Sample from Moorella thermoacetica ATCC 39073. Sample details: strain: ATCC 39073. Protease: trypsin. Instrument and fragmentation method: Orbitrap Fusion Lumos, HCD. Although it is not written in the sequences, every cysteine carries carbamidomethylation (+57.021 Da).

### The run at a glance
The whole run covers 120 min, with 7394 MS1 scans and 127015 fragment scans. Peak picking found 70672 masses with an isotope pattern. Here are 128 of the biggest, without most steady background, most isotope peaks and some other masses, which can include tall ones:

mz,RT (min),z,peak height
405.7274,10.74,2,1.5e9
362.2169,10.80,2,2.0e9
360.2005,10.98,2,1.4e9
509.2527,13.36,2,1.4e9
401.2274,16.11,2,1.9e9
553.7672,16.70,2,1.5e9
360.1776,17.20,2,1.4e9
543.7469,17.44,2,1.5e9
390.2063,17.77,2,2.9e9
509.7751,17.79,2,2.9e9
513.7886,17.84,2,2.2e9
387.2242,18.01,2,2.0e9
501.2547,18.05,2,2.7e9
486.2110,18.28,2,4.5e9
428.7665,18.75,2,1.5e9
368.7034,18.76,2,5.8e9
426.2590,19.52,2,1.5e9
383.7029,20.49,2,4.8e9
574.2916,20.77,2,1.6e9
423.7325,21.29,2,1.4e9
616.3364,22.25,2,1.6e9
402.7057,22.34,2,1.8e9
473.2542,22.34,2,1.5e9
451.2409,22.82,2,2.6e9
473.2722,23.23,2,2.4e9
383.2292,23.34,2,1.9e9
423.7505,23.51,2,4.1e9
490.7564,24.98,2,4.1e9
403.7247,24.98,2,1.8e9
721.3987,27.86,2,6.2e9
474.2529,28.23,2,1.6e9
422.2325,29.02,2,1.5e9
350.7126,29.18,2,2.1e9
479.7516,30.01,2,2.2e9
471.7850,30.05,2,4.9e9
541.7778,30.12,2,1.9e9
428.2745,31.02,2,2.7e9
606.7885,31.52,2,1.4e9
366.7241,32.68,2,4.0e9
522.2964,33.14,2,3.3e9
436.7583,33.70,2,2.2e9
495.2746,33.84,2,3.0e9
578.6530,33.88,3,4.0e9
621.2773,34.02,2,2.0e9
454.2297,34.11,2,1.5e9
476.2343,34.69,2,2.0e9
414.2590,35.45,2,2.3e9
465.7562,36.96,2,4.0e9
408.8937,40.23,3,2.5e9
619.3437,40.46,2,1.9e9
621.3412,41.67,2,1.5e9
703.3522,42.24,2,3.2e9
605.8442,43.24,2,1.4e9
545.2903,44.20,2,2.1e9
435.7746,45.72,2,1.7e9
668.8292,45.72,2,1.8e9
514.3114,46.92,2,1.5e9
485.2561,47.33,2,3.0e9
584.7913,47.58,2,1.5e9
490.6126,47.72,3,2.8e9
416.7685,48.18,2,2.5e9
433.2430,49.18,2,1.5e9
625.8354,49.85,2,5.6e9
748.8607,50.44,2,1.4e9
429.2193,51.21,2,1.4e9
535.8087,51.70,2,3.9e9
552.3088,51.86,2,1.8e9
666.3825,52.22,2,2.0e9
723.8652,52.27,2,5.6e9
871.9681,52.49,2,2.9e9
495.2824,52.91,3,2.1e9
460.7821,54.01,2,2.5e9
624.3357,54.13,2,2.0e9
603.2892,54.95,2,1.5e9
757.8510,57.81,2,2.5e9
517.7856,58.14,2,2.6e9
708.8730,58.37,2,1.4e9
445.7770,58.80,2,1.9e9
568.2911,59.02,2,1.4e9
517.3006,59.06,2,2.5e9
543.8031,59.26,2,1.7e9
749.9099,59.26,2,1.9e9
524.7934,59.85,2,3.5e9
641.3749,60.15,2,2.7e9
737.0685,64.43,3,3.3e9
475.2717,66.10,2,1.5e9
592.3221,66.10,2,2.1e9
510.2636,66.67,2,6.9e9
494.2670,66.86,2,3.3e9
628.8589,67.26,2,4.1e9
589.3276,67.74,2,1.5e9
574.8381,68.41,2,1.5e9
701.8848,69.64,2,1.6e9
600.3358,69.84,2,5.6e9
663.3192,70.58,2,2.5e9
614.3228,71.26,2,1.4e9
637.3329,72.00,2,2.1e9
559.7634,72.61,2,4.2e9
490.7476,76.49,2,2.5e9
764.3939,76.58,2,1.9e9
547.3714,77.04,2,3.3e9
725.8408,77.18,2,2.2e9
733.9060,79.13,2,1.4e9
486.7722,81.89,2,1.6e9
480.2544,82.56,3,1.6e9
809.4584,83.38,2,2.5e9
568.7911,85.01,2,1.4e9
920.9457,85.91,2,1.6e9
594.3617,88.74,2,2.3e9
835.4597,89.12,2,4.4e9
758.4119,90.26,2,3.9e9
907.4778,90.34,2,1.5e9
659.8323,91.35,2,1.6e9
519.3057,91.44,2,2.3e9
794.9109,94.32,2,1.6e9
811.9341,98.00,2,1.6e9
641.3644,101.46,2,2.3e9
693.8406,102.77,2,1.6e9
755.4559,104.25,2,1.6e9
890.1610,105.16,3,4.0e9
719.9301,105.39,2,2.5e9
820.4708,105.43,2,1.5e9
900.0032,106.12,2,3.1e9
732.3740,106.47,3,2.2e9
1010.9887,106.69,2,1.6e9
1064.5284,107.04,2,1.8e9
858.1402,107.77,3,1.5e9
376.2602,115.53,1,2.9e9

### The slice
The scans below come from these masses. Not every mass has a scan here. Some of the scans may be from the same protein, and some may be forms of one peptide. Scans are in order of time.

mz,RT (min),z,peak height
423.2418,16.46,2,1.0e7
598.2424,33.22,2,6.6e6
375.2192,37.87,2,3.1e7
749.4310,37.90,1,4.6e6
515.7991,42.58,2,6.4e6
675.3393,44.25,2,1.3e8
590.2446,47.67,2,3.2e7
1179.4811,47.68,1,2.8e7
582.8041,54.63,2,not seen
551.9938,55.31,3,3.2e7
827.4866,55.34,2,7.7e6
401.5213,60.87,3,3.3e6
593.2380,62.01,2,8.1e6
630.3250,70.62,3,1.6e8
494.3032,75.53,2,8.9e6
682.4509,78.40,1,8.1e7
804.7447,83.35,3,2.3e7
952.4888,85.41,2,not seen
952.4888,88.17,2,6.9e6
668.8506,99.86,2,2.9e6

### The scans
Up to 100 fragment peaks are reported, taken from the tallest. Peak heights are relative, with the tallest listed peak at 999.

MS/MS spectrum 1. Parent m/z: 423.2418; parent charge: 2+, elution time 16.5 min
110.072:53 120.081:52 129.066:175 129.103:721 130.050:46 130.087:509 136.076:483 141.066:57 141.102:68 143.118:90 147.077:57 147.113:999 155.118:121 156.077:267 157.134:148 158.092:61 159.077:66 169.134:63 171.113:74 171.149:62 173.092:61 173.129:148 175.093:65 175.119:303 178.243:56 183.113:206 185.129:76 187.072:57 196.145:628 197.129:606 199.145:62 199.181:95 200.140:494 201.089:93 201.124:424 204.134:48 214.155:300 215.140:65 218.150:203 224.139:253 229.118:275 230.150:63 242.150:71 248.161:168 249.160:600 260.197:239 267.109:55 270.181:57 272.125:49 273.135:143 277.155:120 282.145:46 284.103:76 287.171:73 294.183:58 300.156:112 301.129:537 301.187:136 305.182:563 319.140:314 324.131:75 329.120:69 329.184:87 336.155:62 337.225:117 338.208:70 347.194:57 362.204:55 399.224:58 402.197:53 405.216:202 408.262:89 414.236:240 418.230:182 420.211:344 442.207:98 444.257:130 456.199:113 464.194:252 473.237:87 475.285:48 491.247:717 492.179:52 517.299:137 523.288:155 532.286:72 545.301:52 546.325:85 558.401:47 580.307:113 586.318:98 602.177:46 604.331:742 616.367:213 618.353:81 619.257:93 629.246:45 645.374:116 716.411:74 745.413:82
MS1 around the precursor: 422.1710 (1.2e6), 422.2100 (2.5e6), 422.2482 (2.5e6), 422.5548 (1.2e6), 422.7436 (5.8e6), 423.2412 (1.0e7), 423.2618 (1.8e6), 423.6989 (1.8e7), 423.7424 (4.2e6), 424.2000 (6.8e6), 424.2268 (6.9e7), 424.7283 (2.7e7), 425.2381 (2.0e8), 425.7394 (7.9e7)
Interpreted peaks: 147.113 (y1); 248.161 (y2); 305.182 (y3); 420.211 (y4); 491.247 (y5); 604.331 (y6); 242.150 (b2); 129.103 (y1-H2O); 130.087 (y1-NH3); 230.150 (y2-H2O); 287.171 (y3-H2O); 402.197 (y4-H2O); 473.237 (y5-H2O); 586.318 (y6-H2O); 224.139 (b2-H2O); 337.225 (b3-H2O); 338.208 (b3-NH3); 408.262 (b4-H2O); 523.288 (b5-H2O); 580.307 (b6-H2O); 214.155 (a2); 414.236 (p-H2O^2)
Best match: QILADGTK, good
Probably mixed in: EAVALGASK (2+), giving 201.089 (b2); 300.156 (b3); 362.204 (y4); 475.285 (y5); 546.325 (y6)

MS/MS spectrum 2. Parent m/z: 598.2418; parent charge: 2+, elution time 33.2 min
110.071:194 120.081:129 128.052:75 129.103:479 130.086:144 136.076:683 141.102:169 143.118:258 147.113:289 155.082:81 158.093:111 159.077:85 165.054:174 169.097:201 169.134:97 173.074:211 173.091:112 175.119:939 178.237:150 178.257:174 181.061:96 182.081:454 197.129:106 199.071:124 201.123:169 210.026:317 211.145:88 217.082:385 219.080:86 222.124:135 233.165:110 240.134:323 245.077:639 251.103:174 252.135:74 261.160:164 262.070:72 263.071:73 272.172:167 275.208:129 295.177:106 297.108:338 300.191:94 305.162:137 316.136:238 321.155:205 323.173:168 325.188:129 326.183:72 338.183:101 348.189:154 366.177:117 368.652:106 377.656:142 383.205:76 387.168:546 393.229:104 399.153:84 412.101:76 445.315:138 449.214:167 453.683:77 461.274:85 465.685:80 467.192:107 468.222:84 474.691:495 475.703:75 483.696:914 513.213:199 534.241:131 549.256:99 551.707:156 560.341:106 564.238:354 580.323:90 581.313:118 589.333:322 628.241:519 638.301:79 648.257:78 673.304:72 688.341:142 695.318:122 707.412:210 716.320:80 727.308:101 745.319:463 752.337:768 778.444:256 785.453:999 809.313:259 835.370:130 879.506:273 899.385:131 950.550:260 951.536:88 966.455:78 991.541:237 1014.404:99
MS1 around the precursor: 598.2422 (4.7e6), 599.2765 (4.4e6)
Interpreted peaks: 182.081 (y1); 297.108 (y2); 809.313 (y8); 169.097 (b2); 240.134 (b3); 387.168 (b4); 638.301 (b7); 695.318 (b8); 752.337 (b9); 899.385 (b10); 1014.404 (b11); 745.319 (y8-CH4SO); 222.124 (b3-H2O); 323.173 (b4-CH4SO); 688.341 (b9-CH4SO); 141.102 (a2); 252.135 (int(PPG)); 366.177 (int(PPGGG)); 513.213 (int(PPGGGM[Oxidation])); 136.076 (imm. Y)
Best match: APAM[Oxidation]PPGGGM[Oxidation]DY, firm
From: Chaperonin GroEL 1 (groEL1, Q2RL13)

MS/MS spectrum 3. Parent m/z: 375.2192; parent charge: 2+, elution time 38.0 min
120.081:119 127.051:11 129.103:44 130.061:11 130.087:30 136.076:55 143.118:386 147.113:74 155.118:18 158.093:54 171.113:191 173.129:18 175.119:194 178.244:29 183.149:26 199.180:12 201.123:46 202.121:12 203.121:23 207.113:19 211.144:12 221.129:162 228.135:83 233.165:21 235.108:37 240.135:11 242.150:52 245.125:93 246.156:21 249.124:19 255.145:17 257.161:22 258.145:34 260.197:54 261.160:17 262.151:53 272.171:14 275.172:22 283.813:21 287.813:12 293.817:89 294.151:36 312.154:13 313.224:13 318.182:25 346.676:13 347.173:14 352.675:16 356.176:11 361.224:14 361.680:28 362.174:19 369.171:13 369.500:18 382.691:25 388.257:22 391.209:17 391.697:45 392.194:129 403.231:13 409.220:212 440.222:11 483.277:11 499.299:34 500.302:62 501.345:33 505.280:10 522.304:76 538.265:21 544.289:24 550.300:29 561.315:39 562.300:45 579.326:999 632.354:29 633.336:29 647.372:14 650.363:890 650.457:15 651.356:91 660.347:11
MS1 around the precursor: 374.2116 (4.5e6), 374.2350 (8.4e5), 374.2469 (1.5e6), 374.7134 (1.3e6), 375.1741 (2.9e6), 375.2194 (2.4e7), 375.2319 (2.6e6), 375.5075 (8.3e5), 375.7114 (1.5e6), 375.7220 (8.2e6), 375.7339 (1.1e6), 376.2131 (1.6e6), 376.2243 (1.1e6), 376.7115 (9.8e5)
Interpreted peaks: 175.119 (y1); 262.151 (y2); 409.220 (y3); 522.304 (y4); 579.326 (y5); 650.363 (y6); 171.113 (b2); 228.135 (b3); 158.093 (y1-NH3); 245.125 (y2-NH3); 391.209 (y3-H2O); 392.194 (y3-NH3); 505.280 (y4-NH3); 561.315 (y5-H2O); 562.300 (y5-NH3); 632.354 (y6-H2O); 633.336 (y6-NH3); 143.118 (a2); 207.113 (int(FS-CO)); 233.165 (int(LF-CO)); 235.108 (int(FS)); 242.150 (int(AGL)); 261.160 (int(LF)); 318.182 (int(GLF)); 120.081 (imm. F)
Best match: VAGLFSR, firm
From: Acetolactate synthase small subunit (Moth_2257, Q2RG95)

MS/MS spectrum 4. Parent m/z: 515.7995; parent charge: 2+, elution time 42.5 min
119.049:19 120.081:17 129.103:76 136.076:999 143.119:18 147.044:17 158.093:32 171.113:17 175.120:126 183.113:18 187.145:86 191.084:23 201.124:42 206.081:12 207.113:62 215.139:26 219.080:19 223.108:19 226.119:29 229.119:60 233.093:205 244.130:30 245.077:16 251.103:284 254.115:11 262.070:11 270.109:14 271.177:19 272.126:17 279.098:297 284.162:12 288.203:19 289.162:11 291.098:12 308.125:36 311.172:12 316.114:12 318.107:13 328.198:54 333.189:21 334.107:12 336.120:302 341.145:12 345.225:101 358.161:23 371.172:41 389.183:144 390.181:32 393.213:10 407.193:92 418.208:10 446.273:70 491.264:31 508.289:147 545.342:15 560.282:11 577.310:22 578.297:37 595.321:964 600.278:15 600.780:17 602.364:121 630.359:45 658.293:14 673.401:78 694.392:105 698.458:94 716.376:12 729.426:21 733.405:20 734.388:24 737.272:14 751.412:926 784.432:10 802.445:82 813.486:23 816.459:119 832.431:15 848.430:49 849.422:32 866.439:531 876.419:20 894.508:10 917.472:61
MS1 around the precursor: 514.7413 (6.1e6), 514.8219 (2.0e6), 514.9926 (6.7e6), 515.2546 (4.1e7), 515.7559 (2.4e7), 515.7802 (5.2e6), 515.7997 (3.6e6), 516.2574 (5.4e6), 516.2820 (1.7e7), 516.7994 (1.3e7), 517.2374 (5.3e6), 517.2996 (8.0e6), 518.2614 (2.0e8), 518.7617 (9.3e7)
Interpreted peaks: 175.120 (y1); 289.162 (y2); 418.208 (y3); 630.359 (y5); 729.426 (y6); 816.459 (y7); 215.139 (b2); 158.093 (y1-NH3); 284.162 (b3-H2O); 187.145 (a2)
Best match: TLSVLVENR, fair
From: Acetolactate synthase small subunit (Moth_2257, Q2RG95), if the peptide is right

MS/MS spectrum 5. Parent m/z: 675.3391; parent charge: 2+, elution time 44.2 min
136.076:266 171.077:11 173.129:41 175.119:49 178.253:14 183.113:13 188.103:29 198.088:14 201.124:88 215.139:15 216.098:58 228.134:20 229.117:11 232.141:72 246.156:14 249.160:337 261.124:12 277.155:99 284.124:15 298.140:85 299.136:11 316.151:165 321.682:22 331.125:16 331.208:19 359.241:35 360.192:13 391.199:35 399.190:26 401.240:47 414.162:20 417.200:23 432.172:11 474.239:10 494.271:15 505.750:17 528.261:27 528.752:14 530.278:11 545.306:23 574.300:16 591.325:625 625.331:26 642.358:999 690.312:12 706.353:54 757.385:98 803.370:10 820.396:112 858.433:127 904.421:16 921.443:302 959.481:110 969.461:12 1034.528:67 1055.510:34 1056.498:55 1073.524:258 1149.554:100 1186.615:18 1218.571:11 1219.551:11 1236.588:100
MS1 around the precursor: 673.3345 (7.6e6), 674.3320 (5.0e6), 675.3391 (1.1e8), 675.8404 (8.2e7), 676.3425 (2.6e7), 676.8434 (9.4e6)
Interpreted peaks: 175.119 (y1); 232.141 (y2); 331.208 (y3); 494.271 (y4); 591.325 (y5); 706.353 (y6); 820.396 (y7); 921.443 (y8); 1034.528 (y9); 1149.554 (y10); 1236.588 (y11); 201.124 (b2); 316.151 (b3); 530.278 (b5); 574.300 (y5-NH3); 803.370 (y7-NH3); 904.421 (y8-NH3); 1218.571 (y11-H2O); 1219.551 (y11-NH3); 183.113 (b2-H2O); 298.140 (b3-H2O); 173.129 (a2); 188.103 (int(TN-CO)); 198.088 (int(TN-H2O)); 215.139 (int(IT)); 216.098 (int(TN)); 229.117 (int(DI)); 261.124 (int(PY)); 331.125 (int(TND)); 360.192 (int(PYV)); 417.200 (int(SDIT)); 136.076 (imm. Y)
Best match: ISDITNDPYVGR, firm
From: Acetolactate synthase small subunit (Moth_2257, Q2RG95)

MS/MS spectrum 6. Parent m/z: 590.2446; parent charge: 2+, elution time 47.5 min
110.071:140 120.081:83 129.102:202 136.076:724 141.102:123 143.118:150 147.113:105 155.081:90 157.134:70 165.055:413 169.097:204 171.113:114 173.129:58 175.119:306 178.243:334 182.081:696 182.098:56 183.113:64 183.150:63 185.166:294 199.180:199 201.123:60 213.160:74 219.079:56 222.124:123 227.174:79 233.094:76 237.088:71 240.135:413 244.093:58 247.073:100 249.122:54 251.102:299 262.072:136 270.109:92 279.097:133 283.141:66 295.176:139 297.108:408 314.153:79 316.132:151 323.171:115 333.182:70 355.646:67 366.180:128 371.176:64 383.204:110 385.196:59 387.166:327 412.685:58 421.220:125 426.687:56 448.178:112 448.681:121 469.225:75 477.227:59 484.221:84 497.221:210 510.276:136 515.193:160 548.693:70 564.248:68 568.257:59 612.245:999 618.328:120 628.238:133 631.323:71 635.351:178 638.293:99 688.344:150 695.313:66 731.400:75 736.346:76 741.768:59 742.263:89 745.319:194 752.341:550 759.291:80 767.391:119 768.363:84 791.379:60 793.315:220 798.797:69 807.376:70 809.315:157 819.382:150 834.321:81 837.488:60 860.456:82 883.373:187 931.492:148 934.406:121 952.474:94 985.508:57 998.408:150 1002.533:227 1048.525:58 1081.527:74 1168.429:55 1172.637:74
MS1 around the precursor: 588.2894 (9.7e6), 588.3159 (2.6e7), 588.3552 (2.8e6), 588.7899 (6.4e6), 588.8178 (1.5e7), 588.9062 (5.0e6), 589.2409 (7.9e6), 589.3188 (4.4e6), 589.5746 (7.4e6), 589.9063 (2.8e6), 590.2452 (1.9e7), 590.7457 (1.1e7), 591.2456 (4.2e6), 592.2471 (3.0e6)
Compared with scan 2, the neutral mass is about 15.99 Da lighter. Shared peaks include scan 2's b2, b3, b4, b7, b8, b9, y1 and y2. Shifted by that mass: scan 2's b10 to 883.373, b11 to 998.408, y8 to 793.315.
Interpreted peaks: 182.081 (y1); 297.108 (y2); 793.315 (y8); 169.097 (b2); 240.135 (b3); 387.166 (b4); 484.221 (b5); 638.293 (b7); 695.313 (b8); 752.341 (b9); 883.373 (b10); 998.408 (b11); 279.097 (y2-H2O); 222.124 (b3-H2O); 323.171 (b4-CH4SO); 631.323 (b8-CH4SO); 688.344 (b9-CH4SO); 819.382 (b10-CH4SO); 934.406 (b11-CH4SO); 141.102 (a2); 316.132 (int(PAM[Oxidation])); 515.193 (int(PGGGMD)); 136.076 (imm. Y)
Best match: APAM[Oxidation]PPGGGMDY, firm
From: Chaperonin GroEL 1 (groEL1, Q2RL13)
Probably mixed in: LVTADPGIAAEISNNKR (3+), giving 175.119 (y1); 213.160 (b2); 618.328 (y5); 860.456 (y7); 931.492 (y8); 1002.533 (y9); 1172.637 (y11)

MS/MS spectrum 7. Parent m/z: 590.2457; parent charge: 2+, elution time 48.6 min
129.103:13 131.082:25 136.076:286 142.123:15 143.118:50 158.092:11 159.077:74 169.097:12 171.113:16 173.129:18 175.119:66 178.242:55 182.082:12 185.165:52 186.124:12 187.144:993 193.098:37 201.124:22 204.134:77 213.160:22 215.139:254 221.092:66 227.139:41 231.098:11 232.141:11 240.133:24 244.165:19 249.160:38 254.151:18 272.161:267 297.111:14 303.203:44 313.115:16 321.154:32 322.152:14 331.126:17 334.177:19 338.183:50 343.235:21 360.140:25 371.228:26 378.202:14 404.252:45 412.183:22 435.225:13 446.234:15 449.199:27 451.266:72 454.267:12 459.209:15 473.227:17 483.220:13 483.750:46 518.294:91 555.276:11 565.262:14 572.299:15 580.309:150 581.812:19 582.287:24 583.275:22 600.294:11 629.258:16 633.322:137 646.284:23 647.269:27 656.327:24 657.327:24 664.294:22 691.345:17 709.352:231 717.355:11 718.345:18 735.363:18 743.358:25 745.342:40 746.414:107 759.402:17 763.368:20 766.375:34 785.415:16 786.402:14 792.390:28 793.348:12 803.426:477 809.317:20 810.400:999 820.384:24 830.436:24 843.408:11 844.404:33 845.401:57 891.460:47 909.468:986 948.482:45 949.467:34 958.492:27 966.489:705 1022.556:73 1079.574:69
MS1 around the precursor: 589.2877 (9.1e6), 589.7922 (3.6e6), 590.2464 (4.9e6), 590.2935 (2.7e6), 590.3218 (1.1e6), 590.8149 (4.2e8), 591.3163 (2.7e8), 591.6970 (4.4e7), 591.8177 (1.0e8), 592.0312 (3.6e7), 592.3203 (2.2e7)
The same precursor as scan 6. A modification may sit on another residue here, which would move the fragments between the two sites. Shared peaks include scan 6's b2, b3, y1 and y2.
Interpreted peaks: 182.082 (y1); 297.111 (y2); 809.317 (y8); 169.097 (b2); 240.133 (b3); 718.345 (b9-H2O); 136.076 (imm. Y)
Best match: APAMPPGGGM[Oxidation]DY, good
From: Chaperonin GroEL 1 (groEL1, Q2RL13)
Probably mixed in: TGIVTEEIYR (2+), giving 159.077 (b2); 175.119 (y1); 272.161 (b3); 338.183 (y2); 371.228 (b4); 451.266 (y3); 580.309 (y4); 709.352 (y5); 810.400 (y6); 909.468 (y7); 1022.556 (y8); 1079.574 (y9)

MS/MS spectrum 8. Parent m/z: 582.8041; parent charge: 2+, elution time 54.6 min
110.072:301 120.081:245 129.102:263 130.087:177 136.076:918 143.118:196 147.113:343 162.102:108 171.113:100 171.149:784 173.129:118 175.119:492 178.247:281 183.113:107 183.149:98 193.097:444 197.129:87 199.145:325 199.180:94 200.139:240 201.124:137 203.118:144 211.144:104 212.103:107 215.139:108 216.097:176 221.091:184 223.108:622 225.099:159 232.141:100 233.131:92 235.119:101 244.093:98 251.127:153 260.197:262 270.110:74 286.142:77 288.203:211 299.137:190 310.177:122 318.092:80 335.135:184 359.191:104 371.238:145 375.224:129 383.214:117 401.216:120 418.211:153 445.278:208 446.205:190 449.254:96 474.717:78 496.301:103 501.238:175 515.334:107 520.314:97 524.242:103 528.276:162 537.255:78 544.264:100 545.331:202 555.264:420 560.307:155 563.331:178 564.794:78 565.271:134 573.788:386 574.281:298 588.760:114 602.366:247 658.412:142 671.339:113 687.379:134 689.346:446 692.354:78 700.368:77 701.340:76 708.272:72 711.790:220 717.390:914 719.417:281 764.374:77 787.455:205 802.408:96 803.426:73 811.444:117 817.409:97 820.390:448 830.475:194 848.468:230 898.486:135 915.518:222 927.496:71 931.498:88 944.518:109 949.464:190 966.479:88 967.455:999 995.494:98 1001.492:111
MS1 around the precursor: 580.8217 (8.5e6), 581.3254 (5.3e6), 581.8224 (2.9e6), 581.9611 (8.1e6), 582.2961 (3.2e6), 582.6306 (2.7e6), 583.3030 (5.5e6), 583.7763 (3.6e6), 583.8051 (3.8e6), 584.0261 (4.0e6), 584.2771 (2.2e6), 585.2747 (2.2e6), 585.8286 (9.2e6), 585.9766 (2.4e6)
Interpreted peaks: 175.119 (y1); 232.141 (y2); 515.334 (y5); 602.366 (y6); 717.390 (y7); 830.475 (y8); 944.518 (y9); 221.091 (b2); 335.135 (b3); 700.368 (y7-NH3); 927.496 (y9-NH3); 193.097 (a2); 136.076 (imm. Y)
Best match: GYNIDSLAVGR, firm
From: Acetolactate synthase small subunit (Moth_2257, Q2RG95)

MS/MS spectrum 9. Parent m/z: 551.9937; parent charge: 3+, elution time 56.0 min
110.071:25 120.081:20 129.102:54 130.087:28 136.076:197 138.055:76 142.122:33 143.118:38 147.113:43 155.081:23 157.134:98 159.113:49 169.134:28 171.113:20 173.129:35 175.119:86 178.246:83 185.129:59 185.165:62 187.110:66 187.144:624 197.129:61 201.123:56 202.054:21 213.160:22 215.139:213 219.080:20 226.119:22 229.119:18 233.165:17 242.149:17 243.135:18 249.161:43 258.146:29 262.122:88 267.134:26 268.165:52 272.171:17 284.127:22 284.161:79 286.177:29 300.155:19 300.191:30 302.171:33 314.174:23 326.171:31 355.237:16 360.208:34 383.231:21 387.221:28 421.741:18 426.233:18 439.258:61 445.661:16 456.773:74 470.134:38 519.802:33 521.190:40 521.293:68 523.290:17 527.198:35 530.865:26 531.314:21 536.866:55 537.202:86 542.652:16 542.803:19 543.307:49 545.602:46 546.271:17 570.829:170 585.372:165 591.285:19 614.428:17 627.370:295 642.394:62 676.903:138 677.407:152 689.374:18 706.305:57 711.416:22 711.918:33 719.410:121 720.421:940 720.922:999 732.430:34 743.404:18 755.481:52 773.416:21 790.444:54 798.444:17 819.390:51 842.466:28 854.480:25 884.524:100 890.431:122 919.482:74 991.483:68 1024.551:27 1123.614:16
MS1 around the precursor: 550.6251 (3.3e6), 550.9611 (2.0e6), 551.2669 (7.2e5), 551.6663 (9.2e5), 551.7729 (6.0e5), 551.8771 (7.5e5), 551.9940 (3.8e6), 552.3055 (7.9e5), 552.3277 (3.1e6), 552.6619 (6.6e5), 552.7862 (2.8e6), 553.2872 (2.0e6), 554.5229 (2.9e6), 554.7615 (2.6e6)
Interpreted peaks: 175.119 (y1); 642.394 (y6); 456.773 (y8^2); 521.293 (y9^2); 570.829 (y10^2); 627.370 (y11^2); 676.903 (y12^2); 720.421 (y13^2); 215.139 (b2); 302.171 (b3); 1024.551 (y9-NH3); 1123.614 (y10-NH3); 711.416 (y13-H2O^2); 197.129 (b2-H2O); 284.161 (b3-H2O); 383.231 (b4-H2O); 187.144 (a2); 300.191 (int(LSV)); 677.407 (y12^2 M+1); 711.918 (y13-H2O^2 M+1); 720.922 (y13^2 M+1)
Best match: TLSVLVENRPGVLTR, firm
From: Acetolactate synthase small subunit (Moth_2257, Q2RG95)

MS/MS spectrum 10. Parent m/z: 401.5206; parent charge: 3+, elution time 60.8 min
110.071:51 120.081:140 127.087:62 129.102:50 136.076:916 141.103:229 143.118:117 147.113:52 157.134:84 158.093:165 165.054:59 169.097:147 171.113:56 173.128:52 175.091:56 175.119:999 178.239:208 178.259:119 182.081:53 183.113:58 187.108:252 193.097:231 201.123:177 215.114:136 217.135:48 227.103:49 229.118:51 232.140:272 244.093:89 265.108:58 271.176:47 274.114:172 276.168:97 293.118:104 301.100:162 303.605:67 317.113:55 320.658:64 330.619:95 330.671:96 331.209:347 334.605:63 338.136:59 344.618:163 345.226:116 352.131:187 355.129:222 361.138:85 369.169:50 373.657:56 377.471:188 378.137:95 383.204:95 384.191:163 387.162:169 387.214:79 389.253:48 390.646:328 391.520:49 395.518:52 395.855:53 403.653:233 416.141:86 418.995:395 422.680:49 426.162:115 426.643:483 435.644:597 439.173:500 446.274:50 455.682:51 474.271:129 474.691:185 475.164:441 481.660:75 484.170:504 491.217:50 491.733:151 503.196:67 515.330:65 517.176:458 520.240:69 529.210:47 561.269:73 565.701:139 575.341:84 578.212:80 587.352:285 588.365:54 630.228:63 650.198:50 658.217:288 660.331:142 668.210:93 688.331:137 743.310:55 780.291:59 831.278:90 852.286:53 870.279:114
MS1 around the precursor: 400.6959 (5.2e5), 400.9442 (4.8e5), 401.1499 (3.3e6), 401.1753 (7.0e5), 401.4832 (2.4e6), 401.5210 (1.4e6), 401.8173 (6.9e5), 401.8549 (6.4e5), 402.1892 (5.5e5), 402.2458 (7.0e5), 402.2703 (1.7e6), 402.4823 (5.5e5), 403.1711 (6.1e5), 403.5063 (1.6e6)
Against scan 8, this peptide measures about 37.95 Da heavier. Shared peaks include that scan's y1, y2 and y5.
Interpreted peaks: 175.119 (y1); 232.140 (y2); 331.209 (y3); 515.330 (y5); 491.733 (y9^2); 158.093 (y1-NH3); 215.114 (y2-NH3); 369.169 (y7-H2O^2); 193.097 (a2); 395.518 (p-H2O^3); 136.076 (imm. Y); 395.855 (p-H2O^3 M+1)
Best match: GYNIDSLAVGR plus a calcium ion in place of two protons (+37.947 Da), site not determined, good
From: Acetolactate synthase small subunit (Moth_2257, Q2RG95)

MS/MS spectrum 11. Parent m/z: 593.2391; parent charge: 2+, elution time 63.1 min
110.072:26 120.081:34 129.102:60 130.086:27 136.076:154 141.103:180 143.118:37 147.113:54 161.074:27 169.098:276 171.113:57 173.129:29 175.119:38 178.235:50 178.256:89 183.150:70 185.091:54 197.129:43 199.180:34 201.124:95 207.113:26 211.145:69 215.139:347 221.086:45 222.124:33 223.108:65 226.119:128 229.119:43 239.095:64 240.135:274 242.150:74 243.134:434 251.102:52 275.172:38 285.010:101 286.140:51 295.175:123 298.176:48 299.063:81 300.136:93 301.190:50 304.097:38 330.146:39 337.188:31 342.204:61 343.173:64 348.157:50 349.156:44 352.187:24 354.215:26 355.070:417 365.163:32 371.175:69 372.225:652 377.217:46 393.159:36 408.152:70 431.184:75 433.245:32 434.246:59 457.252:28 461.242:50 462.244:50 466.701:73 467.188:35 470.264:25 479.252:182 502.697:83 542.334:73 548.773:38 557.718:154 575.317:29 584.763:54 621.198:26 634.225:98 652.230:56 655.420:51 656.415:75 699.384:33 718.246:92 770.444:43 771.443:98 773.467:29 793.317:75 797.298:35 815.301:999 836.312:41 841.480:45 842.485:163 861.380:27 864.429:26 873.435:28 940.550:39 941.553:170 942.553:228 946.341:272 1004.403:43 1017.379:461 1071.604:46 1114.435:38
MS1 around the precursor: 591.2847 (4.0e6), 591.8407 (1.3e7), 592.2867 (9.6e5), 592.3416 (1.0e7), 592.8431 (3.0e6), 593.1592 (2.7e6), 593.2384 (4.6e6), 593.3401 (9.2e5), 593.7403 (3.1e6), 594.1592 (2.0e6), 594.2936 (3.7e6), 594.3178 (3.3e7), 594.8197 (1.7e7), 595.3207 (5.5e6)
Relative to scan 7, the neutral mass is about 5.99 Da heavier. Shared peaks include scan 7's b2 and b3. Moved by the same mass: that scan's y8 to 815.301.
Interpreted peaks: 621.198 (y6); 718.246 (y7); 815.301 (y8); 946.341 (y9); 1017.379 (y10); 1114.435 (y11); 169.098 (b2); 240.135 (b3); 371.175 (b4); 1004.403 (b11); 797.298 (y8-H2O); 222.124 (b3-H2O); 141.103 (a2); 300.136 (int(PAM)); 136.076 (imm. Y)
Best match: APAMPPGGGMDY with a sodium ion in place of a proton (+21.982 Da); the site is not settled, good
From: Chaperonin GroEL 1 (groEL1, Q2RL13)

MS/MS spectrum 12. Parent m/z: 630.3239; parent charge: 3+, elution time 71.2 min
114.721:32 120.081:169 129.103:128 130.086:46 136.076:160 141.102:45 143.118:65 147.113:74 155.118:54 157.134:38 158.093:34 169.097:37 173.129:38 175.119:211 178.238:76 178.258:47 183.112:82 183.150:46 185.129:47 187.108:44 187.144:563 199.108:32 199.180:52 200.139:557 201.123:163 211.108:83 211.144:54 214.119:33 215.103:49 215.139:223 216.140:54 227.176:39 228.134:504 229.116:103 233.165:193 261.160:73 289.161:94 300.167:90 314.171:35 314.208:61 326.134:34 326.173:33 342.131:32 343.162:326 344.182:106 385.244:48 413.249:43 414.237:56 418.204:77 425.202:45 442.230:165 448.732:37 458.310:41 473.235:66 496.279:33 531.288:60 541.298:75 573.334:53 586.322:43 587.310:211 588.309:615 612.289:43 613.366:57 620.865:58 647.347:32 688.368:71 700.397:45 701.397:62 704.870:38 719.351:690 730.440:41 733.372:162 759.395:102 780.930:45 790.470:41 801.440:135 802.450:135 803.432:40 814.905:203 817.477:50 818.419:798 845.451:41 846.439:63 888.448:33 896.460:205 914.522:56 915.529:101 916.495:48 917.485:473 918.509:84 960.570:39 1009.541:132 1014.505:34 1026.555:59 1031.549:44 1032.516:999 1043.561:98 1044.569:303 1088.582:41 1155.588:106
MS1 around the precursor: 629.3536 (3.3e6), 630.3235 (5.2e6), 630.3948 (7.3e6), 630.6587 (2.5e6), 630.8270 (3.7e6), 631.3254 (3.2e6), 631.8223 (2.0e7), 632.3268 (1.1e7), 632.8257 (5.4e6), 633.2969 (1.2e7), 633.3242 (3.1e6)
Interpreted peaks: 175.119 (y1); 458.310 (y4); 573.334 (y5); 688.368 (y6); 759.395 (y7); 896.460 (y8); 448.732 (y8^2); 1009.541 (y9); 704.870 (y13^2); 733.372 (y14^2); 814.905 (y15^2); 888.448 (y16^2); 261.160 (b2); 158.093 (y1-NH3); 233.165 (a2); 120.081 (imm. F); 136.076 (imm. Y)
Best match: LFYGGDQVIHADDVIAR, firm
From: Stage 0 sporulation protein A homolog (Moth_2113, Q2RGN4)

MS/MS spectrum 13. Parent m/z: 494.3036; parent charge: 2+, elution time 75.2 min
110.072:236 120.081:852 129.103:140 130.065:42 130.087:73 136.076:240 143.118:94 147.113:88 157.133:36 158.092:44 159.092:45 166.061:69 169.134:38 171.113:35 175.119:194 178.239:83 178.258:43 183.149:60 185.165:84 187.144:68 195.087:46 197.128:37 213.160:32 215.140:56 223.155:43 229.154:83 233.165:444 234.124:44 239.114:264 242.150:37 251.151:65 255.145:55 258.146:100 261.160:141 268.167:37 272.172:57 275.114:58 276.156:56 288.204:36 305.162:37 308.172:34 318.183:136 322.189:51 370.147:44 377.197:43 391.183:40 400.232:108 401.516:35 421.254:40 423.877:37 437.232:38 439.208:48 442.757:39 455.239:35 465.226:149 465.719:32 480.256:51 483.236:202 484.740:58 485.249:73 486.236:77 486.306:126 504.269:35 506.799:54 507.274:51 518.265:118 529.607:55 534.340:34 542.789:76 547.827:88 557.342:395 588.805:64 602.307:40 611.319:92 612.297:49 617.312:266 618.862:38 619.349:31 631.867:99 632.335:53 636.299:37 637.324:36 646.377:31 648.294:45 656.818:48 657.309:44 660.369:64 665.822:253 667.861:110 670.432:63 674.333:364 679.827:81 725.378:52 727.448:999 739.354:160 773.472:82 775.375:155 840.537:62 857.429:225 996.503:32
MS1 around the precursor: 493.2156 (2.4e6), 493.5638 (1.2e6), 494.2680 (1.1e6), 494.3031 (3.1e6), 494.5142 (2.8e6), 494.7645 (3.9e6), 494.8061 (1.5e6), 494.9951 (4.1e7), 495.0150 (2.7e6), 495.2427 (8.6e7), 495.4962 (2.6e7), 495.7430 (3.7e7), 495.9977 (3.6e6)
Interpreted peaks: 175.119 (y1); 272.172 (y2); 486.306 (y4); 557.342 (y5); 670.432 (y6); 727.448 (y7); 840.537 (y8); 261.160 (b2); 318.183 (b3); 158.092 (y1-NH3); 255.145 (y2-NH3); 233.165 (a2); 242.150 (int(GIA)); 120.081 (imm. F)
Best match: FLGIATLPR, firm
From: Stage 0 sporulation protein A homolog (Moth_2113, Q2RGN4)

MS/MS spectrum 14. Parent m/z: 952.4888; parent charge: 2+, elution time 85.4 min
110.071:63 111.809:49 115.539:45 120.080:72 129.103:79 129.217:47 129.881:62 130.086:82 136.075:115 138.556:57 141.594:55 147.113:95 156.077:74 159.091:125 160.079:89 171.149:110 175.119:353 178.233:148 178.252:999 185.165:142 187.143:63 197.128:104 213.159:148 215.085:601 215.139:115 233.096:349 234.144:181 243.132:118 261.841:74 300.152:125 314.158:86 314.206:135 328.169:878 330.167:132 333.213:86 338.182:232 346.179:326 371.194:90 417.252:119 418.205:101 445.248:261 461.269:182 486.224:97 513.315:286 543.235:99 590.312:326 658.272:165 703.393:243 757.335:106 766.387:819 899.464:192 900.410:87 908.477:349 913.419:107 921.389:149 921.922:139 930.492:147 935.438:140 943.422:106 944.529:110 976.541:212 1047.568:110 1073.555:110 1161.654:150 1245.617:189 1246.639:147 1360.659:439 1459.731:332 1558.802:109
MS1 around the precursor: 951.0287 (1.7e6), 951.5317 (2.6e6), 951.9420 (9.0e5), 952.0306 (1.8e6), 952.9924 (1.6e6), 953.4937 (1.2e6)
Interpreted peaks: 147.113 (y1); 234.144 (y2); 333.213 (y3); 461.269 (y4); 590.312 (y5); 703.393 (y6); 944.529 (y8); 1245.617 (y11); 1360.659 (y12); 1459.731 (y13); 1558.802 (y14); 233.096 (b2); 346.179 (b3); 445.248 (b4); 129.103 (y1-H2O); 130.086 (y1-NH3); 215.085 (b2-H2O); 328.169 (b3-H2O); 417.252 (a4); 314.206 (int(TIV)); 371.194 (int(EQI))
Best match: MTIVVDGDEQIIEQVSK, firm
From: Acetolactate synthase small subunit (Moth_2257, Q2RG95)

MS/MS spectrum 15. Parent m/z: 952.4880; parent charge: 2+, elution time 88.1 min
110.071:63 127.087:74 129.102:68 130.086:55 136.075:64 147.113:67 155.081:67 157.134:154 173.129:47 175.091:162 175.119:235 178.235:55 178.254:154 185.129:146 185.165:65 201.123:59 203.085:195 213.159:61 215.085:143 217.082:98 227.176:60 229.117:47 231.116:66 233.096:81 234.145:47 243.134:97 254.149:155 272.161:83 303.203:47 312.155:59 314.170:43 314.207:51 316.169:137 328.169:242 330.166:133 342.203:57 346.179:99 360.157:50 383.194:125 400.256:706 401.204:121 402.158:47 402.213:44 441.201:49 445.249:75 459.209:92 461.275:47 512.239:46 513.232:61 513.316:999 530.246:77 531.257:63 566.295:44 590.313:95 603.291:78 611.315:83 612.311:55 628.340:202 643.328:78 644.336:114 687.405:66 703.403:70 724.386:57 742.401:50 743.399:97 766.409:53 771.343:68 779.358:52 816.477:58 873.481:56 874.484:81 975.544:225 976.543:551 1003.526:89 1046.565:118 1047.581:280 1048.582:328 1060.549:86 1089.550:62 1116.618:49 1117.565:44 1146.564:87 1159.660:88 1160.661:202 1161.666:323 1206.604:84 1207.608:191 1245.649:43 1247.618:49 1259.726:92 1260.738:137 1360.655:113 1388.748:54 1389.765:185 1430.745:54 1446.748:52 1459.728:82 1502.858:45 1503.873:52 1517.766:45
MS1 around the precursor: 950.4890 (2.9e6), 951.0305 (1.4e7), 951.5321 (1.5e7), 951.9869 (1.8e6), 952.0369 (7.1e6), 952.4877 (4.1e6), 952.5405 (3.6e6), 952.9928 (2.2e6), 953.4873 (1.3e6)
The same precursor as scan 14, but 3 min later. Shared peaks include that scan's b4, y1, y2, y4, y5, y6, y12 and y13.
Interpreted peaks: 147.113 (y1); 234.145 (y2); 461.275 (y4); 590.313 (y5); 703.403 (y6); 816.477 (y7); 1245.649 (y11); 1360.655 (y12); 1459.728 (y13); 233.096 (b2); 346.179 (b3); 445.249 (b4); 129.102 (y1-H2O); 130.086 (y1-NH3); 215.085 (b2-H2O); 328.169 (b3-H2O)
Best match: MTIVVDGDEQIIEQVSK, good
From: Acetolactate synthase small subunit (Moth_2257, Q2RG95)
Probably mixed in: AMIASGEQIEWSSIPGVK (2+), giving 203.085 (b2); 303.203 (y3); 316.169 (b3); 400.256 (y4); 531.257 (b6); 687.405 (y7); 873.481 (y8)

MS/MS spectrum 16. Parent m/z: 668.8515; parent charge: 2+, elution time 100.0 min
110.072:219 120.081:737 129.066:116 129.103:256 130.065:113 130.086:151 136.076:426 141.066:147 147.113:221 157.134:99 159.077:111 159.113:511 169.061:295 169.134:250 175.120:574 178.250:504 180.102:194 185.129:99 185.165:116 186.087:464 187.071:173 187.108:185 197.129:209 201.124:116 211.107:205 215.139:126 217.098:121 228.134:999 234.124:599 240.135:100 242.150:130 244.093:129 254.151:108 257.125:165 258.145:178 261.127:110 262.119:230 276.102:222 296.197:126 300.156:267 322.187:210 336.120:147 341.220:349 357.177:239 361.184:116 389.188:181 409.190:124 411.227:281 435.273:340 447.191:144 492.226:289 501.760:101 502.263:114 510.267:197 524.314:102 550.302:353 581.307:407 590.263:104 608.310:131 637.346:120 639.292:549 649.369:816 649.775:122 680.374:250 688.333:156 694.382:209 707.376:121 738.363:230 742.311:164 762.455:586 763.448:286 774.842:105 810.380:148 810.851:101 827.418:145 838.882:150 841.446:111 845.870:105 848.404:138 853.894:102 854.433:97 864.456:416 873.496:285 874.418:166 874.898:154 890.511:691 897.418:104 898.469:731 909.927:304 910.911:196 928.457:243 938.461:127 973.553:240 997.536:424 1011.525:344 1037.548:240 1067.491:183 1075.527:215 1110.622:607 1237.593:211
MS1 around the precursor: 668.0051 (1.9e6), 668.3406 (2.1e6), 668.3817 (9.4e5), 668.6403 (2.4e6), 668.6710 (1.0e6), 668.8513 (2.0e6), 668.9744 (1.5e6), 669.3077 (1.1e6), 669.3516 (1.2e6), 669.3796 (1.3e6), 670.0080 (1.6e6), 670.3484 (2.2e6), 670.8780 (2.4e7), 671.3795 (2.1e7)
Interpreted peaks: 175.120 (y1); 322.187 (y2); 435.273 (y3); 550.302 (y4); 649.369 (y5); 762.455 (y6); 890.511 (y7); 1037.548 (y8); 187.071 (b2); 300.156 (b3); 447.191 (b4); 688.333 (b6); 973.553 (y8-CH4SO); 510.267 (y8-H2O^2); 169.061 (b2-H2O); 159.077 (a2); 389.188 (int(IM[Oxidation]Q)); 120.081 (imm. F)
Best match: GEIM[Oxidation]QIVDIFR, firm
From: Acetolactate synthase small subunit (Moth_2257, Q2RG95)
Probably mixed in: VQLVGFGTFEIK (2+), giving 147.113 (y1); 228.134 (b2); 341.220 (b3); 694.382 (y6); 841.446 (y7); 898.469 (y8); 997.536 (y9); 1110.622 (y10)

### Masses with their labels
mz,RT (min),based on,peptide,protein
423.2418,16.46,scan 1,QILADGTK,-
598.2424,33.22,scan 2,APAM[Oxidation]PPGGGM[Oxidation]DY,groEL1
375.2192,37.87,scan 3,VAGLFSR,Acetolactate synthase small subunit (Q2RG95)
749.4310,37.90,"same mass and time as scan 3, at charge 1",VAGLFSR,Acetolactate synthase small subunit (Q2RG95)
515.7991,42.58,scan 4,TLSVLVENR (uncertain),"Acetolactate synthase small subunit (Q2RG95), if the peptide is right"
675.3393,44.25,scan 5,ISDITNDPYVGR,Acetolactate synthase small subunit (Q2RG95)
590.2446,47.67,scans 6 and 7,APAM[Oxidation]PPGGGMDY,groEL1
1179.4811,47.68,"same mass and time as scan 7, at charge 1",APAMPPGGGM[Oxidation]DY,groEL1
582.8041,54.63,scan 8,GYNIDSLAVGR,Acetolactate synthase small subunit (Q2RG95)
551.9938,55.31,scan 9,TLSVLVENRPGVLTR,Acetolactate synthase small subunit (Q2RG95)
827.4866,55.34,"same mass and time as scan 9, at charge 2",TLSVLVENRPGVLTR,Acetolactate synthase small subunit (Q2RG95)
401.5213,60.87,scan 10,GYNIDSLAVGR with a calcium ion in place of two protons (+37.947 Da); the site is not settled,Acetolactate synthase small subunit (Q2RG95)
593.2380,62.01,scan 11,"APAMPPGGGMDY and a sodium ion in place of a proton (+21.982 Da), position not fixed by the fragments",groEL1
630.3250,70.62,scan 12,LFYGGDQVIHADDVIAR,Stage 0 sporulation protein A homolog (Q2RGN4)
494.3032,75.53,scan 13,FLGIATLPR,Stage 0 sporulation protein A homolog (Q2RGN4)
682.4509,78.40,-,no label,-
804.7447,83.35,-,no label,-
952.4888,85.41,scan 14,MTIVVDGDEQIIEQVSK,Acetolactate synthase small subunit (Q2RG95)
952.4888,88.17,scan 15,MTIVVDGDEQIIEQVSK,Acetolactate synthase small subunit (Q2RG95)
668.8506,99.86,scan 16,GEIM[Oxidation]QIVDIFR,Acetolactate synthase small subunit (Q2RG95)

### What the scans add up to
- Scans 3, 5, 8, 9, 10, 14, 15 and 16: 6 peptides of Acetolactate synthase small subunit (Moth_2257, Q2RG95). These scans cover residues 4-25, 27-37, 46-62, 73-84 and 99-109 of its 172 residues. Scan 4 may belong here too.
- Scans 12 and 13: 2 peptides of Stage 0 sporulation protein A homolog (Moth_2113, Q2RGN4). These scans cover residues 174-182 and 302-318 of its 548 residues.